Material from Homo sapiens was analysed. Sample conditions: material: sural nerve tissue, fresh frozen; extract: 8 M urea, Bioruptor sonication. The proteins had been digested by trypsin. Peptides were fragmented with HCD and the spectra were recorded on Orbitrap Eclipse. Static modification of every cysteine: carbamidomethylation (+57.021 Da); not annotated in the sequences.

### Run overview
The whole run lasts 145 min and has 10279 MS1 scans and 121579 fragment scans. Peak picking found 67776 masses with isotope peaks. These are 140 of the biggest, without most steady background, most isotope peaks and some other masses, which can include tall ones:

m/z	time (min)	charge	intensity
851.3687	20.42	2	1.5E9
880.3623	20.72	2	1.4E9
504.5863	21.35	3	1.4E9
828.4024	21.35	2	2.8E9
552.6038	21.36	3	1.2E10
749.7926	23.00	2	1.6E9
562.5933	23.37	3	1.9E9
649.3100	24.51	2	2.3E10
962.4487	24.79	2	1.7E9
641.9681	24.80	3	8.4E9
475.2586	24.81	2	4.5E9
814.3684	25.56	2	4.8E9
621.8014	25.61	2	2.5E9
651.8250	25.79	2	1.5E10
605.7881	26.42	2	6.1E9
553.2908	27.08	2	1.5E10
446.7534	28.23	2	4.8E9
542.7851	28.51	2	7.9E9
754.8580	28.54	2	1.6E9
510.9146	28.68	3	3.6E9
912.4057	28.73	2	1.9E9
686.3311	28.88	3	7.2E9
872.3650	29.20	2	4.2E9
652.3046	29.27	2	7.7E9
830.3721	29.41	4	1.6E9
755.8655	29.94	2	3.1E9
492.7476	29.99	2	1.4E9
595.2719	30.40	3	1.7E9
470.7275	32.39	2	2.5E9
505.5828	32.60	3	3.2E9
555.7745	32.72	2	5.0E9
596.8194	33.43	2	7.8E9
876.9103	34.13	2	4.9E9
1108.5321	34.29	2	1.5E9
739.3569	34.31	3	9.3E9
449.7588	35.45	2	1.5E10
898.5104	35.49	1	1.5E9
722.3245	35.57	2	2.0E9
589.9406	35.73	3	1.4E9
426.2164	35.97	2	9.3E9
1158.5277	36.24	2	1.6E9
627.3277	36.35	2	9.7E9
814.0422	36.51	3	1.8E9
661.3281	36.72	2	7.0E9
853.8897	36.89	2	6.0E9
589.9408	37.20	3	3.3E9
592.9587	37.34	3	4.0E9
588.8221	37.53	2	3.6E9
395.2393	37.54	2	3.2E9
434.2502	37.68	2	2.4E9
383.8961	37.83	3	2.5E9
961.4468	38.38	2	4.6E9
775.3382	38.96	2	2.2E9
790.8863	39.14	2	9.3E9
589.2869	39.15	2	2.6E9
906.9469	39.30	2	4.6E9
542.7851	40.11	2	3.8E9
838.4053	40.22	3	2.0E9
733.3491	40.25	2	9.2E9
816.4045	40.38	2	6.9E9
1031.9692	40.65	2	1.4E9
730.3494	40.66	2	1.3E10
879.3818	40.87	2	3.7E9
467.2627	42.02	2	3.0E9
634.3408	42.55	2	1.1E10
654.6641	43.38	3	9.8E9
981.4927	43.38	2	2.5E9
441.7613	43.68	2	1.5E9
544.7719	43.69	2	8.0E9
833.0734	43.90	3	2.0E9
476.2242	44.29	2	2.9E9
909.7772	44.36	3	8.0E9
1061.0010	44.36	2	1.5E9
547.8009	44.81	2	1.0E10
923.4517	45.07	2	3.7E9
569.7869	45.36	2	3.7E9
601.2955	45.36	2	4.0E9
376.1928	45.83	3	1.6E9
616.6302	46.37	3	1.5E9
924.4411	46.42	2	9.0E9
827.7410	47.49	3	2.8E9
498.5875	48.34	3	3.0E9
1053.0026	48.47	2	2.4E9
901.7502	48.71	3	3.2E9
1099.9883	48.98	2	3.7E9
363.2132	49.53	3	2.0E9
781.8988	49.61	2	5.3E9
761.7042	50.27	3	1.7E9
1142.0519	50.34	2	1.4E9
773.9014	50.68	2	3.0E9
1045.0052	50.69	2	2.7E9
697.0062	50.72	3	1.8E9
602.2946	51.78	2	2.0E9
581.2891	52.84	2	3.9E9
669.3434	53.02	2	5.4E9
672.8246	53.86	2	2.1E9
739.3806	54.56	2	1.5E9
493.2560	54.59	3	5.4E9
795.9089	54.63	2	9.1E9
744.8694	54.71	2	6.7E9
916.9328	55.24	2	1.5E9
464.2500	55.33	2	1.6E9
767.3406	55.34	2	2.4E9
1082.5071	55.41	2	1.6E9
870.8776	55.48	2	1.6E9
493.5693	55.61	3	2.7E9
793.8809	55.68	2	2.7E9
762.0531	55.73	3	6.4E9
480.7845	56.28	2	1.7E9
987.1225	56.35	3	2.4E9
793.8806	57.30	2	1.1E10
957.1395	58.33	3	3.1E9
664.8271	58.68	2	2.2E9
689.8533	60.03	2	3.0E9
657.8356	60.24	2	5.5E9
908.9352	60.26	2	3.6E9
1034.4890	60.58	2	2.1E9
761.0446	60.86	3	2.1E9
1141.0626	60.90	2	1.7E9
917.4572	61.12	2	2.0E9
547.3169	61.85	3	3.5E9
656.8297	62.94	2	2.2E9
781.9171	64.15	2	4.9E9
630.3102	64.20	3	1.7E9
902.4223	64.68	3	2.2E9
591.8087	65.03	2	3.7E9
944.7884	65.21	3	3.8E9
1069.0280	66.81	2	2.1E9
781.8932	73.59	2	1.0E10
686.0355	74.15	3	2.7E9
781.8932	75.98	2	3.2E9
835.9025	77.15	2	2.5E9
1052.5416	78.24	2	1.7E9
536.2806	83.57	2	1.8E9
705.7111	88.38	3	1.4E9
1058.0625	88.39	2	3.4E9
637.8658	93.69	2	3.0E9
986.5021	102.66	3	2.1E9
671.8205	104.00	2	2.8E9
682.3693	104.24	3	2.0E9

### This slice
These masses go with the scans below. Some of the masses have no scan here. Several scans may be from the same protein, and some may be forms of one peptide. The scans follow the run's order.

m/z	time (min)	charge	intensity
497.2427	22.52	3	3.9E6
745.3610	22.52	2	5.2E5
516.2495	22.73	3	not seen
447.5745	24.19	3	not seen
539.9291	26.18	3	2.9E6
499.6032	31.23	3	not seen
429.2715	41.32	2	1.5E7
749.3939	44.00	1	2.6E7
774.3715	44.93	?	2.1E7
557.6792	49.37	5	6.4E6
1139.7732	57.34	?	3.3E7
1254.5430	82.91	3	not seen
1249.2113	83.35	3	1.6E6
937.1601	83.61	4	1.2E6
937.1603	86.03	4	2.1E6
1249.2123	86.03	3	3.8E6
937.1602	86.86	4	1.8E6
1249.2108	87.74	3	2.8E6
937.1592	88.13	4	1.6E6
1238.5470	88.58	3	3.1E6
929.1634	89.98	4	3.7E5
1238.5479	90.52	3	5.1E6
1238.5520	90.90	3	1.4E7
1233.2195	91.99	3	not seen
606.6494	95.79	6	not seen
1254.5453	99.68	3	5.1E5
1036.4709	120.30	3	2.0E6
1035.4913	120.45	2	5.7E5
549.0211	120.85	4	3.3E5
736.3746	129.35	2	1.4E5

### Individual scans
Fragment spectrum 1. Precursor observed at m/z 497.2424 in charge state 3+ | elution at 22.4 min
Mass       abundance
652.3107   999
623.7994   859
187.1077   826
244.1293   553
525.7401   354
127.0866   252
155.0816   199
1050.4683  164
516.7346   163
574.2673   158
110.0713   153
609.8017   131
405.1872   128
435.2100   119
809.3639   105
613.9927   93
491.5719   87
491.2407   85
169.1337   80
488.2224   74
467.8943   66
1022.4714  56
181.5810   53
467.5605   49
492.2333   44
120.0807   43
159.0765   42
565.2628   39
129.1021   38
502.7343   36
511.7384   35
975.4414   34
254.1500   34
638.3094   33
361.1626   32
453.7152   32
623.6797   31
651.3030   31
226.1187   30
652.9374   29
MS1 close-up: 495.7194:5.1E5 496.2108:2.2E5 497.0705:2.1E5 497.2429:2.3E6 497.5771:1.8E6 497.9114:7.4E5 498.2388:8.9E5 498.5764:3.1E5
Suggested sequence: HGNRGETGPSGPVGPA (good)
Protein: Collagen alpha-2(I) chain (COL1A2, P08123)
Fragment ions: 110.0713 immonium H, 127.0866 internal-GP-CO, 155.0816 internal-GP, 159.0765 internal-TG, 187.1077 y2, 226.1187 y3-H2O, 244.1293 y3, 254.1500 internal-GPV, 405.1872 b8++, 453.7152 b9++, 488.2224 b10-H2O++, 491.2407 precursor-H2O+++, 491.5719 precursor-NH3+++, 516.7346 b11-H2O++, 525.7401 b11++, 565.2628 b12-H2O++, 574.2673 b12++, 623.7994 b13++, 651.3030 b6, 652.3107 b14++, 809.3639 b8, 975.4414 b10-H2O, 1022.4714 a11, 1050.4683 b11

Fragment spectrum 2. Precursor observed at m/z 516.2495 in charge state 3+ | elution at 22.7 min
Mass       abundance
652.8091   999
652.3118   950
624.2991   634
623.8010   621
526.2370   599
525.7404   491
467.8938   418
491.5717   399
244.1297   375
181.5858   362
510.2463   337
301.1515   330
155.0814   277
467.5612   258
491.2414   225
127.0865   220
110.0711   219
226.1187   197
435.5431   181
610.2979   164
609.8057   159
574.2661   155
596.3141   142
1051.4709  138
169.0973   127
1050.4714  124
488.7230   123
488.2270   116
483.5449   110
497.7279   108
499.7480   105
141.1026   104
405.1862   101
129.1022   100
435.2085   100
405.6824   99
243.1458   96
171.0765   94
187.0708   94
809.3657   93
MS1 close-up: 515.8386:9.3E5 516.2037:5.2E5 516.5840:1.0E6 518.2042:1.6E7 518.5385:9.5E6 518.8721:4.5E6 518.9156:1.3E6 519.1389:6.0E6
Against scan 1, the neutral mass is about 57.02 Da heavier. The peaks in common include that scan's b8, b8++, b11, b11++, b12++, b13++ and b14++. Shifted by that mass: that scan's y2 to 244.1297 (y3 here), y3 to 301.1515 (y4 here).
Suggested sequence: HGNRGETGPSGPVGPAG (good)
Protein: Collagen alpha-2(I) chain (COL1A2, P08123)
Fragment ions: 110.0711 immonium H, 226.1187 y3-H2O, 244.1297 y3, 301.1515 y4, 405.1862 b8++, 488.2270 b10-H2O++, 510.2463 precursor-H2O+++, 525.7404 b11++, 526.2370 b11++ iso1, 574.2661 b12++, 623.8010 b13++, 624.2991 b13++ iso1, 652.3118 b14++, 652.8091 b14++ iso1, 809.3657 b8, 1050.4714 b11, 1051.4709 b11 iso1

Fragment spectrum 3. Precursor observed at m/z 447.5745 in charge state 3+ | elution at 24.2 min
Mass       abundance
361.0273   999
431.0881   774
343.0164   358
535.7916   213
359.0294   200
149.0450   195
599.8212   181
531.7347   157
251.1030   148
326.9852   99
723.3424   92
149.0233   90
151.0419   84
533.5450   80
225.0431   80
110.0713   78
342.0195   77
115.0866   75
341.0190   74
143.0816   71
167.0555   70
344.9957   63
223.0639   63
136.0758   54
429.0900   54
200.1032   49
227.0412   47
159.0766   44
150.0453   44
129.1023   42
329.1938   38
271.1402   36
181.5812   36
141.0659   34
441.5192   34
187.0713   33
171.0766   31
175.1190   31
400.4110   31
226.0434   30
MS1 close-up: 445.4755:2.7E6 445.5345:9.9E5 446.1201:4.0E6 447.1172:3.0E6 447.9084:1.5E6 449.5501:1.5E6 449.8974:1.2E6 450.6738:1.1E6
Suggested sequence: AAGAPGPHGPVGPAGK (speculative)
Protein: Collagen alpha-2(I) chain (COL1A2, P08123), if the peptide is right
Fragment ions: 110.0713 immonium H, 115.0866 a2, 129.1023 y1-H2O, 143.0816 b2, 200.1032 b3, 271.1402 b4, 535.7916 y12++, 599.8212 y14++

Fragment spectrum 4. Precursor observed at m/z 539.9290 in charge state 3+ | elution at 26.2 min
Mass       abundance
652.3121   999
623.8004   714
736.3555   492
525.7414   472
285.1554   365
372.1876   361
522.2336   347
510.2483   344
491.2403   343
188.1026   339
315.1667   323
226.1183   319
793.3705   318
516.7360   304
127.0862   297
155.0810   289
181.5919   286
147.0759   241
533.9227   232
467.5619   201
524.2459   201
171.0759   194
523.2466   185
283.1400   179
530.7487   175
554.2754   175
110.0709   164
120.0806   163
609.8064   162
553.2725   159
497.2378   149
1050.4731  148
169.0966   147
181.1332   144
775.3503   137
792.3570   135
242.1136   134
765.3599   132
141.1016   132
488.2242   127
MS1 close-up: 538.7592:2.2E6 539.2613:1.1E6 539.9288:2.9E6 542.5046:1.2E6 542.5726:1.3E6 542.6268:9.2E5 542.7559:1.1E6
Compared with scan 2, the neutral mass is about 71.04 Da heavier. Shared peaks include scan 2's b11, b11++, b13++ and b14++. Moved by the same mass: scan 2's y3 to 315.1667 (y4 here), y4 to 372.1876 (y5 here).
Suggested sequence: HGNRGETGPSGPVGPAGA (good)
Protein: Collagen alpha-2(I) chain (COL1A2, P08123)
Fragment ions: 110.0709 immonium H, 127.0862 internal-GP-CO, 141.1016 internal-PA-CO, 147.0759 y2, 155.0810 internal-GP, 169.0966 internal-PA, 226.1183 internal-GPA, 242.1136 internal-GPS, 283.1400 internal-GPAG, 315.1667 y4, 372.1876 y5, 488.2242 b10-H2O++, 516.7360 b11-H2O++, 525.7414 b11++, 533.9227 precursor-H2O+++, 623.8004 b13++, 652.3121 b14++, 736.3555 b16++, 1050.4731 b11

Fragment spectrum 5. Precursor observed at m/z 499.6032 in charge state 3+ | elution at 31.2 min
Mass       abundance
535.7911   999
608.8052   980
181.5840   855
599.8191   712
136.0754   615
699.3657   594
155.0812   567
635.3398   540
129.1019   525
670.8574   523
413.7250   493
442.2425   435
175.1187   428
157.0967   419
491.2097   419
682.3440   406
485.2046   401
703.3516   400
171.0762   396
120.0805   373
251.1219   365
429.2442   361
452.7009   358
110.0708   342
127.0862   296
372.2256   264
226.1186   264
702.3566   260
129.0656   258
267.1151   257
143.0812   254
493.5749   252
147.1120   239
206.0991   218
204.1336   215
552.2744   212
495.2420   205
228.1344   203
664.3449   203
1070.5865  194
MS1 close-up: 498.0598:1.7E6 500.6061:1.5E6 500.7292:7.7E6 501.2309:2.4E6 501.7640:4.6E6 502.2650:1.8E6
Suggested sequence: VGAAGAPGPHGPVGPAGK (firm)
Protein: Collagen alpha-2(I) chain (COL1A2, P08123)
Fragment ions: 110.0708 immonium H, 129.1019 a2, 147.1120 y1, 157.0967 b2, 204.1336 y2, 226.1186 internal-GAP, 228.1344 b3, 372.2256 y4, 429.2442 y5, 535.7911 y12++, 599.8191 y14++, 635.3398 y15++, 670.8574 y16++, 699.3657 y17++, 1070.5865 y12

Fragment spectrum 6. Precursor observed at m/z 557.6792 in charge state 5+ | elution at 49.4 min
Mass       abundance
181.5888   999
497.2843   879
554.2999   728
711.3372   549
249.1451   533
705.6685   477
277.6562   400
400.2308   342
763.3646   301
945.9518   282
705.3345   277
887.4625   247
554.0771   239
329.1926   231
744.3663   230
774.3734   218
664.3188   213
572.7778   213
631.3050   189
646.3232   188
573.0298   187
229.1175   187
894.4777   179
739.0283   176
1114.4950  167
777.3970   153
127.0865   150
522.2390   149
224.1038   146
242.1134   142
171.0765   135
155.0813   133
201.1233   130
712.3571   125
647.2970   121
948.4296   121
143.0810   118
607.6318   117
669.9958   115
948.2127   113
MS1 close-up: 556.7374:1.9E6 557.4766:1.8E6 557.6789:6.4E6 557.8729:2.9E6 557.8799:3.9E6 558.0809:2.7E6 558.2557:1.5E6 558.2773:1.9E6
Suggested sequence: GHNGLQGLP(ox)GIAGHHGDQGAPGSVGPAGPR (tentative)
Protein: Collagen alpha-2(I) chain (COL1A2, P08123), if the peptide is right
Fragment ions: 127.0865 internal-PG-CO, 143.0810 internal-P(ox)G-CO, 155.0813 internal-PG, 171.0765 internal-P(ox)G, 224.1038 internal-PGS-H2O, 242.1134 internal-PGS, 249.1451 y5++, 277.6562 y6++, 329.1926 y3, 400.2308 y4, 497.2843 y5, 554.0771 precursor-H2O^5, 554.2999 y6, 647.2970 b7-NH3, 664.3188 b7, 669.9958 y22+++, 711.3372 b23+++, 744.3663 b24+++, 763.3646 b25+++, 777.3970 b8, 894.4777 y10, 945.9518 b20++

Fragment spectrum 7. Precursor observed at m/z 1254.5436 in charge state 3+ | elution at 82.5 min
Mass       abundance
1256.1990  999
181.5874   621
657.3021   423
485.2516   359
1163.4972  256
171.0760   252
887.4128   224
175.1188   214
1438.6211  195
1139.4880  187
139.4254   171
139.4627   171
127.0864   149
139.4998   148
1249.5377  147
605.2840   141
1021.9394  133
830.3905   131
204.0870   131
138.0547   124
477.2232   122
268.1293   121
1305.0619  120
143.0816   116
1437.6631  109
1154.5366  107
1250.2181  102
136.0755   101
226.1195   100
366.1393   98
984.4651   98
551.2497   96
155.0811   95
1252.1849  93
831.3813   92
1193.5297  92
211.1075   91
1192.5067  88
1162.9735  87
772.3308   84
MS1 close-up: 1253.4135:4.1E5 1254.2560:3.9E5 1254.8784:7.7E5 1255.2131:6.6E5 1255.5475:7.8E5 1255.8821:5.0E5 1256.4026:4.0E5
Suggested sequence: GPQGHQGPAGPP(ox)GP(ox)P(ox)GP(ox)P(ox)GPP(ox)GVSGGGYDFGYDGDFYR (speculative) or GPQGHQGPAGPP(ox)GP(ox)P(ox)GPP(ox)GP(ox)P(ox)GVSGGGYDFGYDGDFYR (speculative)
Localization is not certain.
Protein: Collagen alpha-2(I) chain (COL1A2, P08123), if the peptide is right
Fragment ions under the best match: 127.0864 a2, 136.0755 immonium Y, 155.0811 b2, 175.1188 y1, 226.1195 internal-GPA, 268.1293 internal-GPP(ox), 477.2232 b5, 485.2516 y3, 551.2497 internal-PP(ox)GP(ox)P(ox)G, 605.2840 b6, 657.3021 y5, 772.3308 y6, 830.3905 b9, 887.4128 b10, 984.4651 b11, 1139.4880 y9, 1154.5366 b13, 1162.9735 y22++, 1437.6631 b16

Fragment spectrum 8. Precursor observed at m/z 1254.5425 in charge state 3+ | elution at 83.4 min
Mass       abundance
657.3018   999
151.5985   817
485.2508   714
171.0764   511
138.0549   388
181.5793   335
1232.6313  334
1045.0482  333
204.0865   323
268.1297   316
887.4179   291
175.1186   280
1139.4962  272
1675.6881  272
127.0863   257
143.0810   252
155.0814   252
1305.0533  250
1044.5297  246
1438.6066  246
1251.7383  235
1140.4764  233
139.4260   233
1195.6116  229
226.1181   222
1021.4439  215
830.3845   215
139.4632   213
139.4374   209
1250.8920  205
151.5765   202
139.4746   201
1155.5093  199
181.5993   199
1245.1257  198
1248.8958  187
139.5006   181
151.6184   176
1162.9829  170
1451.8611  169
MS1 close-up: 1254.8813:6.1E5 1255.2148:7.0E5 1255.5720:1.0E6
Suggested sequence: GPQGHQGPAGPP(ox)GP(ox)P(ox)GP(ox)P(ox)GPP(ox)GVSGGGYDFGYDGDFYR (speculative) or GPQGHQGPAGPP(ox)GP(ox)P(ox)GPP(ox)GP(ox)P(ox)GVSGGGYDFGYDGDFYR (speculative)
Localization is not certain.
Protein: Collagen alpha-2(I) chain (COL1A2, P08123), if the peptide is right
Fragment ions under the best match: 127.0863 a2, 155.0814 b2, 175.1186 y1, 226.1181 internal-GPA, 268.1297 internal-GPP(ox), 485.2508 y3, 657.3018 y5, 830.3845 b9, 887.4179 b10, 1021.4439 y19++, 1139.4962 y9, 1162.9829 y22++, 1675.6881 y15

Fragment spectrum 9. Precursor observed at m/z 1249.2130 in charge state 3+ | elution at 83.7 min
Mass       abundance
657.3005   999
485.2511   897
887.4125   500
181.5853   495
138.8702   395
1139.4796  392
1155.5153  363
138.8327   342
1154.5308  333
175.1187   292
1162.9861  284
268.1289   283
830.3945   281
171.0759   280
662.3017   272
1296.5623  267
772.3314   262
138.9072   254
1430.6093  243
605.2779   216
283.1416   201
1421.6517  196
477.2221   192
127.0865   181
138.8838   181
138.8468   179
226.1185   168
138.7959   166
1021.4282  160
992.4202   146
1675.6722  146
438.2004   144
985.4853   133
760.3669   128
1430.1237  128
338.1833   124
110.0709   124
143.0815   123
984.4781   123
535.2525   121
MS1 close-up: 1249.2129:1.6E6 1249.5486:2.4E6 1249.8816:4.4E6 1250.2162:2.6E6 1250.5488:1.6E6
Suggested sequence: GPQGHQGPAGPP(ox)GPP(ox)GP(ox)P(ox)GPP(ox)GVSGGGYDFGYDGDFYR (speculative) or GPQGHQGPAGPP(ox)GPP(ox)GPP(ox)GP(ox)P(ox)GVSGGGYDFGYDGDFYR (speculative)
Localization is not certain.
Protein: Collagen alpha-2(I) chain (COL1A2, P08123), if the peptide is right
Fragment ions under the best match: 110.0709 immonium H, 127.0865 a2, 143.0815 internal-P(ox)G-CO, 171.0759 internal-P(ox)G, 175.1187 y1, 226.1185 internal-PQ, 268.1289 internal-GPP(ox), 283.1416 b3, 338.1833 y2, 438.2004 internal-P(ox)GPP(ox)G, 477.2221 b5, 485.2511 y3, 535.2525 internal-PP(ox)GPP(ox)G, 605.2779 b6, 657.3005 y5, 662.3017 b7, 772.3314 y6, 830.3945 b9, 887.4125 b10, 984.4781 b11, 985.4853 b11 iso1, 992.4202 y8, 1021.4282 y19++, 1139.4796 y9, 1154.5308 b13, 1162.9861 y22++, 1296.5623 y25++, 1421.6517 b16, 1430.1237 y28++, 1675.6722 y15

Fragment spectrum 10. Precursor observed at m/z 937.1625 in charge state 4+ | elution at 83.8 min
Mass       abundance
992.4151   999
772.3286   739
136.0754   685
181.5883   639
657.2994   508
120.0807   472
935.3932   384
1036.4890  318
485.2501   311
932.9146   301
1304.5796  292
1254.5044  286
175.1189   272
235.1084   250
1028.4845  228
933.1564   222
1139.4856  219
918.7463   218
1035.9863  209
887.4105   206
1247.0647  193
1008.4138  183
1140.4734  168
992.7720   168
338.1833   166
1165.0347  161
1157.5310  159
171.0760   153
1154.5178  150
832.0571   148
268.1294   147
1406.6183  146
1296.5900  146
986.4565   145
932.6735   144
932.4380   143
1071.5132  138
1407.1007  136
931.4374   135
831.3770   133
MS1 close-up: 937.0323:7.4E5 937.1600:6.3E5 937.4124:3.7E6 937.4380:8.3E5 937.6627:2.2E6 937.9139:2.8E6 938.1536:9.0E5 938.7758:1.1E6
Suggested sequence: GPQGHQGPAGPP(ox)GPP(ox)GP(ox)P(ox)GPP(ox)GVSGGGYDFGYDGDFYR (speculative) or GPQGHQGPAGPP(ox)GP(ox)P(ox)GPP(ox)GPP(ox)GVSGGGYDFGYDGDFYR (speculative)
Localization is not certain.
Protein: Collagen alpha-2(I) chain (COL1A2, P08123), if the peptide is right
Fragment ions under the best match: 120.0807 immonium F, 136.0754 immonium Y, 171.0760 internal-P(ox)G, 175.1189 y1, 268.1294 internal-GPP(ox), 338.1833 y2, 485.2501 y3, 657.2994 y5, 772.3286 y6, 887.4105 b10, 932.6735 precursor-H2O++++, 932.9146 precursor-NH3++++, 935.3932 y7, 986.4565 b22++, 992.4151 y8, 1035.9863 b23++, 1036.4890 b23++ iso1, 1139.4856 y9, 1154.5178 b13, 1165.0347 b27++, 1254.5044 y10

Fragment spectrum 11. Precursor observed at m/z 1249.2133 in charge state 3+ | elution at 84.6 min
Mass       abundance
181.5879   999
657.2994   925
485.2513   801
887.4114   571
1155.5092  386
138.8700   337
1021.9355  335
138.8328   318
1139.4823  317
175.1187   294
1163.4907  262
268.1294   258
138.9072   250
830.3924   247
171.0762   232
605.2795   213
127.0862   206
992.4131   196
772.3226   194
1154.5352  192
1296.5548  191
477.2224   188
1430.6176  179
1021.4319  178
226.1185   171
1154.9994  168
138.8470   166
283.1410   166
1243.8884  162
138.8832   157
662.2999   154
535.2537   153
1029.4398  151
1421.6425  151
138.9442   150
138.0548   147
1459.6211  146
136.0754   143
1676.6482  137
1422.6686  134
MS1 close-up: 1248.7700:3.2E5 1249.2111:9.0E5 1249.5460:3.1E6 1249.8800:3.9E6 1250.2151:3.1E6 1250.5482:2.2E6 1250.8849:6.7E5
Suggested sequence: GPQGHQGPAGPP(ox)GPP(ox)GP(ox)P(ox)GP(ox)PGVSGGGYDFGYDGDFYR (speculative) or GPQGHQGPAGPP(ox)GP(ox)PGP(ox)P(ox)GPP(ox)GVSGGGYDFGYDGDFYR (speculative) or GPQGHQGPAGPP(ox)GP(ox)P(ox)GPP(ox)GP(ox)PGVSGGGYDFGYDGDFYR (speculative)
Localization is not certain.
Protein: Collagen alpha-2(I) chain (COL1A2, P08123), if the peptide is right
Fragment ions under the best match: 127.0862 a2, 136.0754 immonium Y, 171.0762 internal-P(ox)G, 175.1187 y1, 226.1185 internal-PQ, 268.1294 internal-GPP(ox), 283.1410 b3, 477.2224 b5, 485.2513 y3, 535.2537 internal-PP(ox)GPP(ox)G, 605.2795 b6, 657.2994 y5, 662.2999 b7, 772.3226 y6, 830.3924 b9, 887.4114 b10, 992.4131 y8, 1021.4319 y19++, 1021.9355 y19++ iso1, 1139.4823 y9, 1154.5352 b13, 1296.5548 y25++, 1421.6425 b16

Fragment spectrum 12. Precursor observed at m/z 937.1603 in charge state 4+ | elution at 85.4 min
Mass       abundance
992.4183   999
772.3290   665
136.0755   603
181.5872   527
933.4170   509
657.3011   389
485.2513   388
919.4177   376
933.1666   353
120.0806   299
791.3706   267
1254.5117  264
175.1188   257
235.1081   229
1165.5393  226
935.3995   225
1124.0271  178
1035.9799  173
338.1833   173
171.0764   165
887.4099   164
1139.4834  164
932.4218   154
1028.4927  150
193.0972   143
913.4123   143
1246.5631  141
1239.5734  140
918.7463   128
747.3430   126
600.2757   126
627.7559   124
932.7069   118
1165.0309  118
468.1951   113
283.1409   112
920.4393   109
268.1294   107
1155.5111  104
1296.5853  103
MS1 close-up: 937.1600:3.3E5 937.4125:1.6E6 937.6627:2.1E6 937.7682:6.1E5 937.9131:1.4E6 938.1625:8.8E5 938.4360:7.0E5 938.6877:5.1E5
Suggested sequence: unknown

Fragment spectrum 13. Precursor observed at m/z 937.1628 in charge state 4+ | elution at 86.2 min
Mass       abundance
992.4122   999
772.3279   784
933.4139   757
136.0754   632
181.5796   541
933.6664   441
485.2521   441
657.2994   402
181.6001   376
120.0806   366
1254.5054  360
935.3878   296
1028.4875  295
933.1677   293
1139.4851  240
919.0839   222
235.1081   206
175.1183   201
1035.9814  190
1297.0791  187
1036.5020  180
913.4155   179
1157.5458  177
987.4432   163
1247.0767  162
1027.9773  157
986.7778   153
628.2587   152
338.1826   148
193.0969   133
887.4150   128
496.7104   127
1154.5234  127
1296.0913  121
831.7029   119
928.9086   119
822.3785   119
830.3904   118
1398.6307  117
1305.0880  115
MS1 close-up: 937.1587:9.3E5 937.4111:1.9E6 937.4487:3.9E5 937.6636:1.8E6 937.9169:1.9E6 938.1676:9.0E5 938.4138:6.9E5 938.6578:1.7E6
Suggested sequence: GPQGHQGPAGP(ox)PGPP(ox)GPP(ox)GP(ox)P(ox)GVSGGGYDFGYDGDFYR (speculative) or GPQGHQGPAGPP(ox)GP(ox)P(ox)GPPGP(ox)P(ox)GVSGGGYDFGYDGDFYR (speculative) or GPQGHQGPAGP(ox)PGP(ox)P(ox)GPP(ox)GPP(ox)GVSGGGYDFGYDGDFYR (speculative)
Localization is not certain.
Protein: Collagen alpha-2(I) chain (COL1A2, P08123), if the peptide is right
Fragment ions under the best match: 120.0806 immonium F, 136.0754 immonium Y, 175.1183 y1, 338.1826 y2, 485.2521 y3, 496.7104 y8++, 657.2994 y5, 772.3279 y6, 830.3904 b9, 887.4150 b10, 935.3878 y7, 992.4122 y8, 1035.9814 b23++, 1139.4851 y9, 1154.5234 b13, 1254.5054 y10

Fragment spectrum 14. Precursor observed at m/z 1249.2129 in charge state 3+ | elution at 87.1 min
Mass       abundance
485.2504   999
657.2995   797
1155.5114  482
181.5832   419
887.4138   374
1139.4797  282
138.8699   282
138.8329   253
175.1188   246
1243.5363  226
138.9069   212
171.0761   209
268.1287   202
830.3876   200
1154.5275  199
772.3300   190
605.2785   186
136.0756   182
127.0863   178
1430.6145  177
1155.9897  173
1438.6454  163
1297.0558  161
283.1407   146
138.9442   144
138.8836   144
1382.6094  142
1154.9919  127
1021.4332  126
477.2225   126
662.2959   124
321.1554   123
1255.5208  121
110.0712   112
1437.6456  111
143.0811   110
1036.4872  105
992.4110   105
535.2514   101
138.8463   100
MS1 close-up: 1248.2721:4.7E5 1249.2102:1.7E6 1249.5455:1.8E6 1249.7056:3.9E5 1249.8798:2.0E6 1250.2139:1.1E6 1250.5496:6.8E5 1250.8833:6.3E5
Suggested sequence: GPQGHQGPAGPP(ox)GP(ox)P(ox)GPP(ox)GPP(ox)GVSGGGYDFGYDGDFYR (speculative)
Protein: Collagen alpha-2(I) chain (COL1A2, P08123), if the peptide is right
Fragment ions: 110.0712 immonium H, 127.0863 a2, 136.0756 immonium Y, 143.0811 internal-P(ox)G-CO, 171.0761 internal-P(ox)G, 175.1188 y1, 268.1287 internal-GPP(ox), 283.1407 b3, 321.1554 y2-NH3, 477.2225 b5, 485.2504 y3, 535.2514 internal-P(ox)GPP(ox)GP, 605.2785 b6, 657.2995 y5, 662.2959 b7, 772.3300 y6, 830.3876 b9, 887.4138 b10, 992.4110 y8, 1021.4332 y19++, 1139.4797 y9, 1154.5275 b13, 1154.9919 y22++, 1243.5363 precursor-NH3+++, 1437.6456 b16, 1438.6454 b16 iso1

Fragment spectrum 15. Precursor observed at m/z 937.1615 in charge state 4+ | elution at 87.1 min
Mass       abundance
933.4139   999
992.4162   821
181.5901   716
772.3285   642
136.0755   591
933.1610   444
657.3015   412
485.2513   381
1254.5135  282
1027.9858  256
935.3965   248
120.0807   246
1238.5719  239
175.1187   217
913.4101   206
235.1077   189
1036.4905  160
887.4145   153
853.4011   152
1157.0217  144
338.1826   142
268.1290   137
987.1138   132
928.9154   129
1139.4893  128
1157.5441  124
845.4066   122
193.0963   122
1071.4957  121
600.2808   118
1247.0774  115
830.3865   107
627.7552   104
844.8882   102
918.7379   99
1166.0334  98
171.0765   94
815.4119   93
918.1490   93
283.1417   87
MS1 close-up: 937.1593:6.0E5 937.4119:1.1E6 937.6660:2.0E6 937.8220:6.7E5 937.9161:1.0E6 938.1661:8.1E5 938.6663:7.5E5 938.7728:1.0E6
Suggested sequence: not identified

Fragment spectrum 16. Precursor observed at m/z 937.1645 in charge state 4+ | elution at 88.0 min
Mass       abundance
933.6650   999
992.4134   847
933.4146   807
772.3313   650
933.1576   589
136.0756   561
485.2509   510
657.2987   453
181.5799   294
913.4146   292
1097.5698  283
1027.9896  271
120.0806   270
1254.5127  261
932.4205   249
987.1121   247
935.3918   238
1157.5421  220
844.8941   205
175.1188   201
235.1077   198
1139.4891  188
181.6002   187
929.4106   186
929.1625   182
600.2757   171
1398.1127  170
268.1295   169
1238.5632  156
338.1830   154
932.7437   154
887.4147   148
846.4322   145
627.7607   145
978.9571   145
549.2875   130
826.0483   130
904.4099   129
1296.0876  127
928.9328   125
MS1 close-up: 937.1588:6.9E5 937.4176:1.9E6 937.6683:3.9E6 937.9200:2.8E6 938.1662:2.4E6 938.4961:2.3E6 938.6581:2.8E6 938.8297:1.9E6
Suggested sequence: GPQGHQGPAGPP(ox)GP(ox)P(ox)GPPGP(ox)P(ox)GVSGGGYDFGYDGDFYR (speculative) or GPQGHQGPAGPPGP(ox)P(ox)GPP(ox)GP(ox)P(ox)GVSGGGYDFGYDGDFYR (speculative) or GPQGHQGPAGP(ox)P(ox)GPP(ox)GPPGP(ox)P(ox)GVSGGGYDFGYDGDFYR (speculative) or GPQGHQGPAGP(ox)PGPP(ox)GPP(ox)GP(ox)P(ox)GVSGGGYDFGYDGDFYR (speculative)
Localization is not certain.
Protein: Collagen alpha-2(I) chain (COL1A2, P08123), if the peptide is right
Fragment ions under the best match: 120.0806 immonium F, 136.0756 immonium Y, 175.1188 y1, 268.1295 internal-GPP(ox), 338.1830 y2, 485.2509 y3, 600.2757 y4, 627.7607 y10++, 657.2987 y5, 772.3313 y6, 844.8941 b19++, 887.4147 b10, 935.3918 y7, 992.4134 y8, 1139.4891 y9, 1254.5127 y10

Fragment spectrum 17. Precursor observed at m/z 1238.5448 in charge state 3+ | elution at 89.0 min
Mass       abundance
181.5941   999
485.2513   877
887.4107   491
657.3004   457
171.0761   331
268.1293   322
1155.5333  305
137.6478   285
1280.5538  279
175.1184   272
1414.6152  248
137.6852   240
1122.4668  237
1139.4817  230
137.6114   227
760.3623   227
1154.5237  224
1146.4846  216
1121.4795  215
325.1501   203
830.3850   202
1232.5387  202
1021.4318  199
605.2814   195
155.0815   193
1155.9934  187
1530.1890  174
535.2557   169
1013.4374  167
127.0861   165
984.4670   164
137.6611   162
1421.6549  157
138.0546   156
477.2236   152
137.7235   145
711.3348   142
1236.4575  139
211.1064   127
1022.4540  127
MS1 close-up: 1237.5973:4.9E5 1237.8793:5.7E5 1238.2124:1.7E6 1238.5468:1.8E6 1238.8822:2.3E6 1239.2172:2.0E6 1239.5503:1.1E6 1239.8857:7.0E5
Suggested sequence: GPQGHQGPAGPP(ox)GPP(ox)GPPGP(ox)PGVSGGGYDFGYDGDFYR (speculative) or GPQGHQGPAGPP(ox)GP(ox)PGPPGPP(ox)GVSGGGYDFGYDGDFYR (speculative) or GPQGHQGPAGPP(ox)GP(ox)PGPP(ox)GPPGVSGGGYDFGYDGDFYR (speculative)
Localization is not certain.
Protein: Collagen alpha-2(I) chain (COL1A2, P08123), if the peptide is right
Fragment ions under the best match: 127.0861 a2, 155.0815 b2, 171.0761 internal-P(ox)G, 175.1184 y1, 211.1064 internal-PP(ox), 268.1293 internal-GPP(ox), 325.1501 internal-GPP(ox)G, 477.2236 b5, 485.2513 y3, 605.2814 b6, 657.3004 y5, 711.3348 b16++, 830.3850 b9, 887.4107 b10, 984.4670 b11, 1021.4318 y19++, 1121.4795 y9-H2O, 1122.4668 y9-NH3, 1139.4817 y9, 1154.5237 b13, 1155.5333 b13 iso1, 1232.5387 precursor-H2O+++, 1280.5538 y25++, 1421.6549 b16

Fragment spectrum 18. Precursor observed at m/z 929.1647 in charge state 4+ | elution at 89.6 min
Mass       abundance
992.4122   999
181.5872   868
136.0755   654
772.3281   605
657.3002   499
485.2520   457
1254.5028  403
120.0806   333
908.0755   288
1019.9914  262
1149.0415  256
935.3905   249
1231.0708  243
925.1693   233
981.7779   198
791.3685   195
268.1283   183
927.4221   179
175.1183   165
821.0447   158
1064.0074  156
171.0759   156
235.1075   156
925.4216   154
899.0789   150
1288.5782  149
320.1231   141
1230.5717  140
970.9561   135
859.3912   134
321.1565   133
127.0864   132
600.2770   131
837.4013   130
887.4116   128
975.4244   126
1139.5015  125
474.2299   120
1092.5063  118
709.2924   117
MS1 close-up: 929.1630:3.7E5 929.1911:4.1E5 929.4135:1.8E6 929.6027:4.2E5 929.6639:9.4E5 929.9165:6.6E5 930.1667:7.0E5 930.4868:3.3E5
Suggested sequence: unknown

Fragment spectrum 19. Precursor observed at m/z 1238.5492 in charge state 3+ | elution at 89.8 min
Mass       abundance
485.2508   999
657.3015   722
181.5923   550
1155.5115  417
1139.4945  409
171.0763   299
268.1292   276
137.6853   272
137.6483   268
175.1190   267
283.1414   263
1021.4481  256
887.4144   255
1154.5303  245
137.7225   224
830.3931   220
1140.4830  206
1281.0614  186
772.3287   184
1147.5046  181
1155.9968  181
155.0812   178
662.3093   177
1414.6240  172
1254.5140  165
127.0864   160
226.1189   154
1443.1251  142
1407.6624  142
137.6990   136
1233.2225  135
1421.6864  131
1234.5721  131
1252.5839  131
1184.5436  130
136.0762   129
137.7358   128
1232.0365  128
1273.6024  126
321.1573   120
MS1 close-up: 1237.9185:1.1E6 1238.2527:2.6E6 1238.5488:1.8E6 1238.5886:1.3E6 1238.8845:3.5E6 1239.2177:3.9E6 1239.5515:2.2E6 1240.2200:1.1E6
Suggested sequence: GPQGHQGPAGPP(ox)GPP(ox)GPPGPP(ox)GVSGGGYDFGYDGDFYR (speculative) or GPQGHQGPAGPP(ox)GPPGPP(ox)GPP(ox)GVSGGGYDFGYDGDFYR (speculative)
Localization is not certain.
Protein: Collagen alpha-2(I) chain (COL1A2, P08123), if the peptide is right
Fragment ions under the best match: 127.0864 a2, 136.0762 immonium Y, 155.0812 b2, 171.0763 internal-P(ox)G, 175.1190 y1, 226.1189 internal-PQ, 268.1292 internal-GPP(ox), 283.1414 b3, 321.1573 y2-NH3, 485.2508 y3, 657.3015 y5, 662.3093 b7, 772.3287 y6, 830.3931 b9, 887.4144 b10, 1021.4481 y19++, 1139.4945 y9, 1154.5303 b13, 1232.0365 y24++, 1234.5721 b14-NH3, 1254.5140 y10

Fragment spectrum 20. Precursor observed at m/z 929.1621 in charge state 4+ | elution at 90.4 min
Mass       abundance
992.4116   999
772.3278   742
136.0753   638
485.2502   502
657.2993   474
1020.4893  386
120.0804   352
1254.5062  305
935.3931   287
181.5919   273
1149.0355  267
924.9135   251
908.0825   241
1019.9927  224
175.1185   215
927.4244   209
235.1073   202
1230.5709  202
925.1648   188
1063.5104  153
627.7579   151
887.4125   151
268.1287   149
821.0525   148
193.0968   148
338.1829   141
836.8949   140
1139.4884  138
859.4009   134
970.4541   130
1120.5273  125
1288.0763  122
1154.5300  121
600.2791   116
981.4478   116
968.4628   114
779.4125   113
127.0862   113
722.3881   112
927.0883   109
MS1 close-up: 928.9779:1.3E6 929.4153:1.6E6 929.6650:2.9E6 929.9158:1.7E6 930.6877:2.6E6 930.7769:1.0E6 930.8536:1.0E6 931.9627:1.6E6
Suggested sequence: GPQGHQGPAGPP(ox)GPP(ox)GPPGPP(ox)GVSGGGYDFGYDGDFYR (speculative) or GPQGHQGPAGPP(ox)GPPGPP(ox)GPP(ox)GVSGGGYDFGYDGDFYR (speculative)
Localization is not certain.
Protein: Collagen alpha-2(I) chain (COL1A2, P08123), if the peptide is right
Fragment ions under the best match: 120.0804 immonium F, 127.0862 a2, 136.0753 immonium Y, 175.1185 y1, 268.1287 internal-GPP(ox), 338.1829 y2, 485.2502 y3, 600.2791 y4, 627.7579 y10++, 657.2993 y5, 772.3278 y6, 836.8949 b19++, 887.4125 b10, 924.9135 precursor-NH3++++, 925.1648 precursor-NH3++++ iso1, 935.3931 y7, 970.4541 b22++, 992.4116 y8, 1019.9927 b23++, 1020.4893 b23++ iso1, 1063.5104 b24++, 1120.5273 b26++, 1139.4884 y9, 1149.0355 b27++, 1154.5300 b13, 1230.5709 b28++, 1254.5062 y10, 1288.0763 b29++

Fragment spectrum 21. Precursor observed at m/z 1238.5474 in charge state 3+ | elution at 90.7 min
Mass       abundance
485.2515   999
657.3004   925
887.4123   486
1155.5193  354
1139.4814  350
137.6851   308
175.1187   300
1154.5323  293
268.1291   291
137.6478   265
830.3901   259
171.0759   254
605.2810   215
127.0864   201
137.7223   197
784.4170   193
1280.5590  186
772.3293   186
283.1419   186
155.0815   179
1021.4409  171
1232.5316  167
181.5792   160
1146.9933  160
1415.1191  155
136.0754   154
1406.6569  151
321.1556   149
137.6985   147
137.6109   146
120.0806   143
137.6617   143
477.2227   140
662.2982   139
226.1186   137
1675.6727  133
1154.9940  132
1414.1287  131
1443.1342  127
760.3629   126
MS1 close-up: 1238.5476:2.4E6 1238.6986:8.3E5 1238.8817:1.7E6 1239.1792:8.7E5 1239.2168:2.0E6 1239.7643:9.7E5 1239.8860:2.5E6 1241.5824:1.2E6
Suggested sequence: GPQGHQGPAGPP(ox)GPPGPP(ox)GP(ox)PGVSGGGYDFGYDGDFYR (speculative) or GPQGHQGPAGPP(ox)GPPGP(ox)PGPP(ox)GVSGGGYDFGYDGDFYR (speculative) or GPQGHQGPAGPP(ox)GPP(ox)GPPGP(ox)PGVSGGGYDFGYDGDFYR (speculative)
Localization is not certain.
Protein: Collagen alpha-2(I) chain (COL1A2, P08123), if the peptide is right
Fragment ions under the best match: 120.0806 immonium F, 127.0864 a2, 136.0754 immonium Y, 155.0815 b2, 171.0759 internal-P(ox)G, 175.1187 y1, 226.1186 internal-PQ, 268.1291 internal-GPP(ox), 283.1419 b3, 321.1556 y2-NH3, 477.2227 b5, 485.2515 y3, 605.2810 b6, 657.3004 y5, 662.2982 b7, 772.3293 y6, 830.3901 b9, 887.4123 b10, 1021.4409 y19++, 1139.4814 y9, 1154.5323 b13, 1154.9940 y22++, 1232.5316 precursor-H2O+++, 1280.5590 y25++, 1414.1287 y28++, 1675.6727 y15

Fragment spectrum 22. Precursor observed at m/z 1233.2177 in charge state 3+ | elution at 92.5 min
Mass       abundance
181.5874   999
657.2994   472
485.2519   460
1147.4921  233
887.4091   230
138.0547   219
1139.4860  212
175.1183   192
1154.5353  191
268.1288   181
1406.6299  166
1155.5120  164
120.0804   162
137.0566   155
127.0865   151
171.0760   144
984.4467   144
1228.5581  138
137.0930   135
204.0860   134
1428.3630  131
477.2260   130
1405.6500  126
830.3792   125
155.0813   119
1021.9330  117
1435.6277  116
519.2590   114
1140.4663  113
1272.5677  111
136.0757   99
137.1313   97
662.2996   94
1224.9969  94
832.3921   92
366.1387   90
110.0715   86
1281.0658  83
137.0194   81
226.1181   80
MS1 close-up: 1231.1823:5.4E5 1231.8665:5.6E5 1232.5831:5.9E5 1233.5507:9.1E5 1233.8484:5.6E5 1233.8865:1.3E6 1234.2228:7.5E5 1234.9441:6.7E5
Suggested sequence: GPQGHQGPAGPP(ox)GPPGPP(ox)GPPGVSGGGYDFGYDGDFYR (speculative) or GPQGHQGPAGPP(ox)GPPGPPGPP(ox)GVSGGGYDFGYDGDFYR (speculative)
Localization is not certain.
Protein: Collagen alpha-2(I) chain (COL1A2, P08123), if the peptide is right
Fragment ions under the best match: 110.0715 immonium H, 120.0804 immonium F, 127.0865 a2, 136.0757 immonium Y, 155.0813 b2, 171.0760 internal-P(ox)G, 175.1183 y1, 226.1181 internal-PQ, 268.1288 internal-GPP(ox), 477.2260 b5, 485.2519 y3, 519.2590 internal-PP(ox)GPPG, 657.2994 y5, 662.2996 b7, 830.3792 b9, 887.4091 b10, 984.4467 b11, 1139.4860 y9, 1154.5353 b13, 1272.5677 y25++, 1405.6500 b16

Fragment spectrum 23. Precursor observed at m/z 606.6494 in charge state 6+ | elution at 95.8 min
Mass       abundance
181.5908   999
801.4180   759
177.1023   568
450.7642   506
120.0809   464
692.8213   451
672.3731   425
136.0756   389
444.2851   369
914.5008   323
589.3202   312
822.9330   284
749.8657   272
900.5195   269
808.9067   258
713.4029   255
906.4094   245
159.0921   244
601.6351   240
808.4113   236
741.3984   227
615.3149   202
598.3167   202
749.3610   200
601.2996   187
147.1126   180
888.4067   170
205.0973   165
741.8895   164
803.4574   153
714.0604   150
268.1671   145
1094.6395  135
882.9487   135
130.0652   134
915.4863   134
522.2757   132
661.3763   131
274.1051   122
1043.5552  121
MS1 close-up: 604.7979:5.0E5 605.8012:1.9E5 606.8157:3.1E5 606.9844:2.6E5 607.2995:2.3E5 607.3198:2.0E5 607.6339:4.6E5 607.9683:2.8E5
Suggested sequence: SCHTGLGRSAGWNIPIGLLYCDLPEPRKPLEK (tentative)
Protein: Serotransferrin (TF, P02787), if the peptide is right
Fragment ions: 136.0756 immonium Y, 147.1126 y1, 159.0921 immonium W, 268.1671 internal-PIG, 661.3763 y11++, 692.8213 b13++, 713.4029 y18+++, 741.3984 y12++, 749.3610 b14++, 749.8657 b14++ iso1, 822.9330 y13++, 882.9487 b17++
Probable second peptide in the scan: GFSEGLWEIENNPTVK/3 at m/z 607.30, with 205.0973 b2, 444.2851 y4, 672.3731 y6, 801.4180 y7, 906.4094 b8, 914.5008 y8

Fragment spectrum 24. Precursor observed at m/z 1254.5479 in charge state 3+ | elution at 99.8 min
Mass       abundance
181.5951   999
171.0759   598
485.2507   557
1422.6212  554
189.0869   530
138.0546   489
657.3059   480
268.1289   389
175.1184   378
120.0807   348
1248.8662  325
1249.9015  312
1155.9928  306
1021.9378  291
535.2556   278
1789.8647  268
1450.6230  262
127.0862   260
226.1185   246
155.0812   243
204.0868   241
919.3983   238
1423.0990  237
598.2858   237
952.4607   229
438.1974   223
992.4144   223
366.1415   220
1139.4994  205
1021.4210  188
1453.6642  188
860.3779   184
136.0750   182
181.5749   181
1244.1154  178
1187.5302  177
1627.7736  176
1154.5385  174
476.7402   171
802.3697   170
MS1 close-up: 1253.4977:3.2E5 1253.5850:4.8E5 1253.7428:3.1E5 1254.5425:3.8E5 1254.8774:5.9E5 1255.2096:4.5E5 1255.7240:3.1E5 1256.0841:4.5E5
Suggested sequence: no reliable match

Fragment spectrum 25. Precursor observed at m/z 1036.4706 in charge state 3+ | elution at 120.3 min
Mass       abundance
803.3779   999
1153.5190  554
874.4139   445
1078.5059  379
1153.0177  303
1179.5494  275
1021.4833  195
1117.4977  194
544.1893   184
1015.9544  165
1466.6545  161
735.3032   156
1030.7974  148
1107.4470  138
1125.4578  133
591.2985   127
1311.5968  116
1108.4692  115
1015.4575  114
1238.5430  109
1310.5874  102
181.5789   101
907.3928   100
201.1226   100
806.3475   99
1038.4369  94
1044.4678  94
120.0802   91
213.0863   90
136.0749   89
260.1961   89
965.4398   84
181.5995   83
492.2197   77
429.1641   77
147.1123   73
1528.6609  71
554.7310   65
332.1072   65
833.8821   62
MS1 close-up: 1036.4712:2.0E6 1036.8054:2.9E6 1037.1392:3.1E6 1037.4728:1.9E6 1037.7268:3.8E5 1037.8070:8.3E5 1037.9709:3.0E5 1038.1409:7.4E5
Suggested sequence: YRGDQDATMSILDISMMTGFAPDTDDLK (firm)
Protein: Complement C3 (C3, P01024)
Fragment ions: 120.0802 immonium F, 136.0749 immonium Y, 147.1123 y1, 201.1226 internal-SI, 213.0863 internal-PD, 260.1961 y2, 332.1072 internal-DTD, 429.1641 internal-PDTD, 492.2197 b4, 544.1893 internal-PDTDD, 591.2985 y5, 735.3032 b6, 803.3779 y7, 806.3475 b7, 833.8821 b15++, 874.4139 y8, 907.3928 b8, 1015.4575 b18++, 1015.9544 b18++ iso1, 1021.4833 y9, 1030.7974 precursor-NH3+++, 1038.4369 b9, 1078.5059 y10, 1107.4470 b10-H2O, 1117.4977 b20++, 1125.4578 b10, 1153.0177 b21++, 1153.5190 b21++ iso1, 1179.5494 y11, 1238.5430 b11, 1310.5874 y12, 1311.5968 y12 iso1, 1466.6545 b13, 1528.6609 y14

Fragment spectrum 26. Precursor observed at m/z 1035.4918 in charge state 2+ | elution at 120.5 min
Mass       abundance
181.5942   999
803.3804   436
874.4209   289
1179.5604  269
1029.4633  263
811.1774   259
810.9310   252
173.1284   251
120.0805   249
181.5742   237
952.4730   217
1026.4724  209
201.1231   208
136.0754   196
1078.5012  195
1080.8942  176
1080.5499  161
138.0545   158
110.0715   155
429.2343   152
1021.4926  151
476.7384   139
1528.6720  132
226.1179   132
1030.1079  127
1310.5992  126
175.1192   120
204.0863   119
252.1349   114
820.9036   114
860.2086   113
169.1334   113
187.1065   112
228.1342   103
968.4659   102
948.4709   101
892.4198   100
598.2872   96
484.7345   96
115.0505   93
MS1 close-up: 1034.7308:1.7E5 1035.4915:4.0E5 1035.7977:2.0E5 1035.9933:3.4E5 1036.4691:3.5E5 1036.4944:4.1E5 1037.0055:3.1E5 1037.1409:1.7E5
Compared with scan 25, the neutral mass is about 1037.42 Da lighter. Recurring here: scan 25's y7, y8, y9, y10, y11, y12 and y14. Moved by the same mass: scan 25's b11 to 201.1231 (b2 here), b13 to 429.2343 (b4 here).
Suggested sequence: SILDISMMTGFAPDTDDLK (firm)
Protein: Complement C3 (C3, P01024)
Fragment ions: 120.0805 immonium F, 173.1284 a2, 201.1231 b2, 429.2343 b4, 803.3804 y7, 874.4209 y8, 1021.4926 y9, 1078.5012 y10, 1179.5604 y11, 1310.5992 y12, 1528.6720 y14

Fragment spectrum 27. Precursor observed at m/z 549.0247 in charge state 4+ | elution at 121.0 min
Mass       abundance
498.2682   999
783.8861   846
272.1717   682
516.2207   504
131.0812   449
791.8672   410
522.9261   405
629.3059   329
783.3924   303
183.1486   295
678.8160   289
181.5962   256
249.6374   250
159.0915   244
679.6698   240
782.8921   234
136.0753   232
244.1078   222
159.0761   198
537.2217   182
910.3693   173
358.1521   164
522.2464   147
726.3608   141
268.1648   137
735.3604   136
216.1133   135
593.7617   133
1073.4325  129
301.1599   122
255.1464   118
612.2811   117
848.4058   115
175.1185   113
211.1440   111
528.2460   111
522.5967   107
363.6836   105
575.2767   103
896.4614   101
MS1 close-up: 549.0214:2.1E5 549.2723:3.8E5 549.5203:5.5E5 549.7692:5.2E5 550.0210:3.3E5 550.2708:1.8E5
Suggested sequence: SAGWNIPIGLLYCDLPEPR, carrying a sodium ion in place of a proton (+21.982 Da) at an undetermined site (tentative)
Protein: Serotransferrin (TF, P02787), if the peptide is right
Fragment ions: 131.0812 a2, 136.0753 immonium Y, 159.0761 b2, 159.0915 immonium W, 175.1185 y1, 183.1486 internal-IP-CO, 211.1440 internal-IP, 216.1133 internal-GW-CO, 244.1078 internal-GW, 249.6374 y4++, 255.1464 y2-NH3, 268.1648 internal-PIG, 272.1717 y2, 358.1521 internal-GWN, 498.2682 y4, 516.2207 b5, 612.2811 b6-NH3, 629.3059 b6, 726.3608 b7, 782.8921 y13++, 783.3924 y13++ iso1, 896.4614 b9

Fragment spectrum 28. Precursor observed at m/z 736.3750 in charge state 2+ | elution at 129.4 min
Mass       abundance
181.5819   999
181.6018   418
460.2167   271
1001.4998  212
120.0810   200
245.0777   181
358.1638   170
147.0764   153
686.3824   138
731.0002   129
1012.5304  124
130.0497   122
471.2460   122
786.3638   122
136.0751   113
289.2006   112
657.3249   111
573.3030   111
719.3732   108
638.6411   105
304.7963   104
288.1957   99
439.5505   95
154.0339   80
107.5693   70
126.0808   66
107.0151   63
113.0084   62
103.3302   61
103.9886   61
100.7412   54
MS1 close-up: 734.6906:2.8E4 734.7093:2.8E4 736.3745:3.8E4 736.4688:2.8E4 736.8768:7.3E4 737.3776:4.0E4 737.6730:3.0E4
Suggested sequence: EDLIWELLNQAQ (firm)
Protein: Serotransferrin (TF, P02787)
Fragment ions: 130.0497 y1-NH3, 147.0764 y1, 245.0777 b2, 358.1638 b3, 460.2167 y4, 471.2460 b4, 573.3030 y5, 657.3249 b5, 686.3824 y6, 786.3638 b6, 1001.4998 y8, 1012.5304 b8

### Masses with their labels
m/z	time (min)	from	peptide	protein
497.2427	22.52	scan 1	HGNRGETGPSGPVGPA	COL1A2
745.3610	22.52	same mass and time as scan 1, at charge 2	HGNRGETGPSGPVGPA	COL1A2
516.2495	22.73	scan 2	HGNRGETGPSGPVGPAG	COL1A2
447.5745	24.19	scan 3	AAGAPGPHGPVGPAGK (only a guess)	COL1A2, if the peptide is right
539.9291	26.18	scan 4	HGNRGETGPSGPVGPAGA	COL1A2
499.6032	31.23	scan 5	VGAAGAPGPHGPVGPAGK	COL1A2
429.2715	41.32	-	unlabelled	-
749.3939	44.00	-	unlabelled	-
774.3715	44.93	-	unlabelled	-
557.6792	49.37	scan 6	GHNGLQGLP(ox)GIAGHHGDQGAPGSVGPAGPR (only a guess)	COL1A2, if the peptide is right
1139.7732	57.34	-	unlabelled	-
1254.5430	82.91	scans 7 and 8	GPQGHQGPAGPP(ox)GP(ox)P(ox)GP(ox)P(ox)GPP(ox)GVSGGGYDFGYDGDFYR (only a guess)	COL1A2, if the peptide is right
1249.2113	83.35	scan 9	GPQGHQGPAGPP(ox)GPP(ox)GP(ox)P(ox)GPP(ox)GVSGGGYDFGYDGDFYR (only a guess)	COL1A2, if the peptide is right
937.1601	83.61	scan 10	GPQGHQGPAGPP(ox)GPP(ox)GP(ox)P(ox)GPP(ox)GVSGGGYDFGYDGDFYR (only a guess)	COL1A2, if the peptide is right
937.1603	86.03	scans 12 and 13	GPQGHQGPAGP(ox)PGPP(ox)GPP(ox)GP(ox)P(ox)GVSGGGYDFGYDGDFYR (only a guess)	COL1A2, if the peptide is right
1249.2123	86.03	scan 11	GPQGHQGPAGPP(ox)GPP(ox)GP(ox)P(ox)GP(ox)PGVSGGGYDFGYDGDFYR (only a guess)	COL1A2, if the peptide is right
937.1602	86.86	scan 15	unlabelled	-
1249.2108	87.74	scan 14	GPQGHQGPAGPP(ox)GP(ox)P(ox)GPP(ox)GPP(ox)GVSGGGYDFGYDGDFYR (only a guess)	COL1A2, if the peptide is right
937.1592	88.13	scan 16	GPQGHQGPAGPP(ox)GP(ox)P(ox)GPPGP(ox)P(ox)GVSGGGYDFGYDGDFYR (only a guess)	COL1A2, if the peptide is right
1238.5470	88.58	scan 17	GPQGHQGPAGPP(ox)GPP(ox)GPPGP(ox)PGVSGGGYDFGYDGDFYR (only a guess)	COL1A2, if the peptide is right
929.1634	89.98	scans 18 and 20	GPQGHQGPAGPP(ox)GPP(ox)GPPGPP(ox)GVSGGGYDFGYDGDFYR (only a guess)	COL1A2, if the peptide is right
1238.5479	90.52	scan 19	GPQGHQGPAGPP(ox)GPP(ox)GPPGPP(ox)GVSGGGYDFGYDGDFYR (only a guess)	COL1A2, if the peptide is right
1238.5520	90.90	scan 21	GPQGHQGPAGPP(ox)GPPGPP(ox)GP(ox)PGVSGGGYDFGYDGDFYR (only a guess)	COL1A2, if the peptide is right
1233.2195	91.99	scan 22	GPQGHQGPAGPP(ox)GPPGPP(ox)GPPGVSGGGYDFGYDGDFYR (only a guess)	COL1A2, if the peptide is right
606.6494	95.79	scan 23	SCHTGLGRSAGWNIPIGLLYCDLPEPRKPLEK (uncertain)	TF, if the peptide is right
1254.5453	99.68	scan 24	unlabelled	-
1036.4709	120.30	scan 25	YRGDQDATMSILDISMMTGFAPDTDDLK	C3
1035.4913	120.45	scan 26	SILDISMMTGFAPDTDDLK	C3
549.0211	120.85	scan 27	SAGWNIPIGLLYCDLPEPR, carrying a sodium ion in place of a proton (+21.982 Da) at an undetermined site (only a guess)	TF, if the peptide is right
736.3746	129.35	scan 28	EDLIWELLNQAQ	TF

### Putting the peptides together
- Scans 1, 2, 4 and 5: 4 peptides of Collagen alpha-2(I) chain (COL1A2, P08123). These scans cover residues 957-992 of its 1366 residues. Scans 3, 6, 7, 8, 9, 10, 11, 13, 14, 16, 17, 19, 20, 21 and 22 may belong here too.
- Scans 25 and 26: 2 peptides of Complement C3 (C3, P01024). These scans cover residues 1392-1419 of its 1663 residues.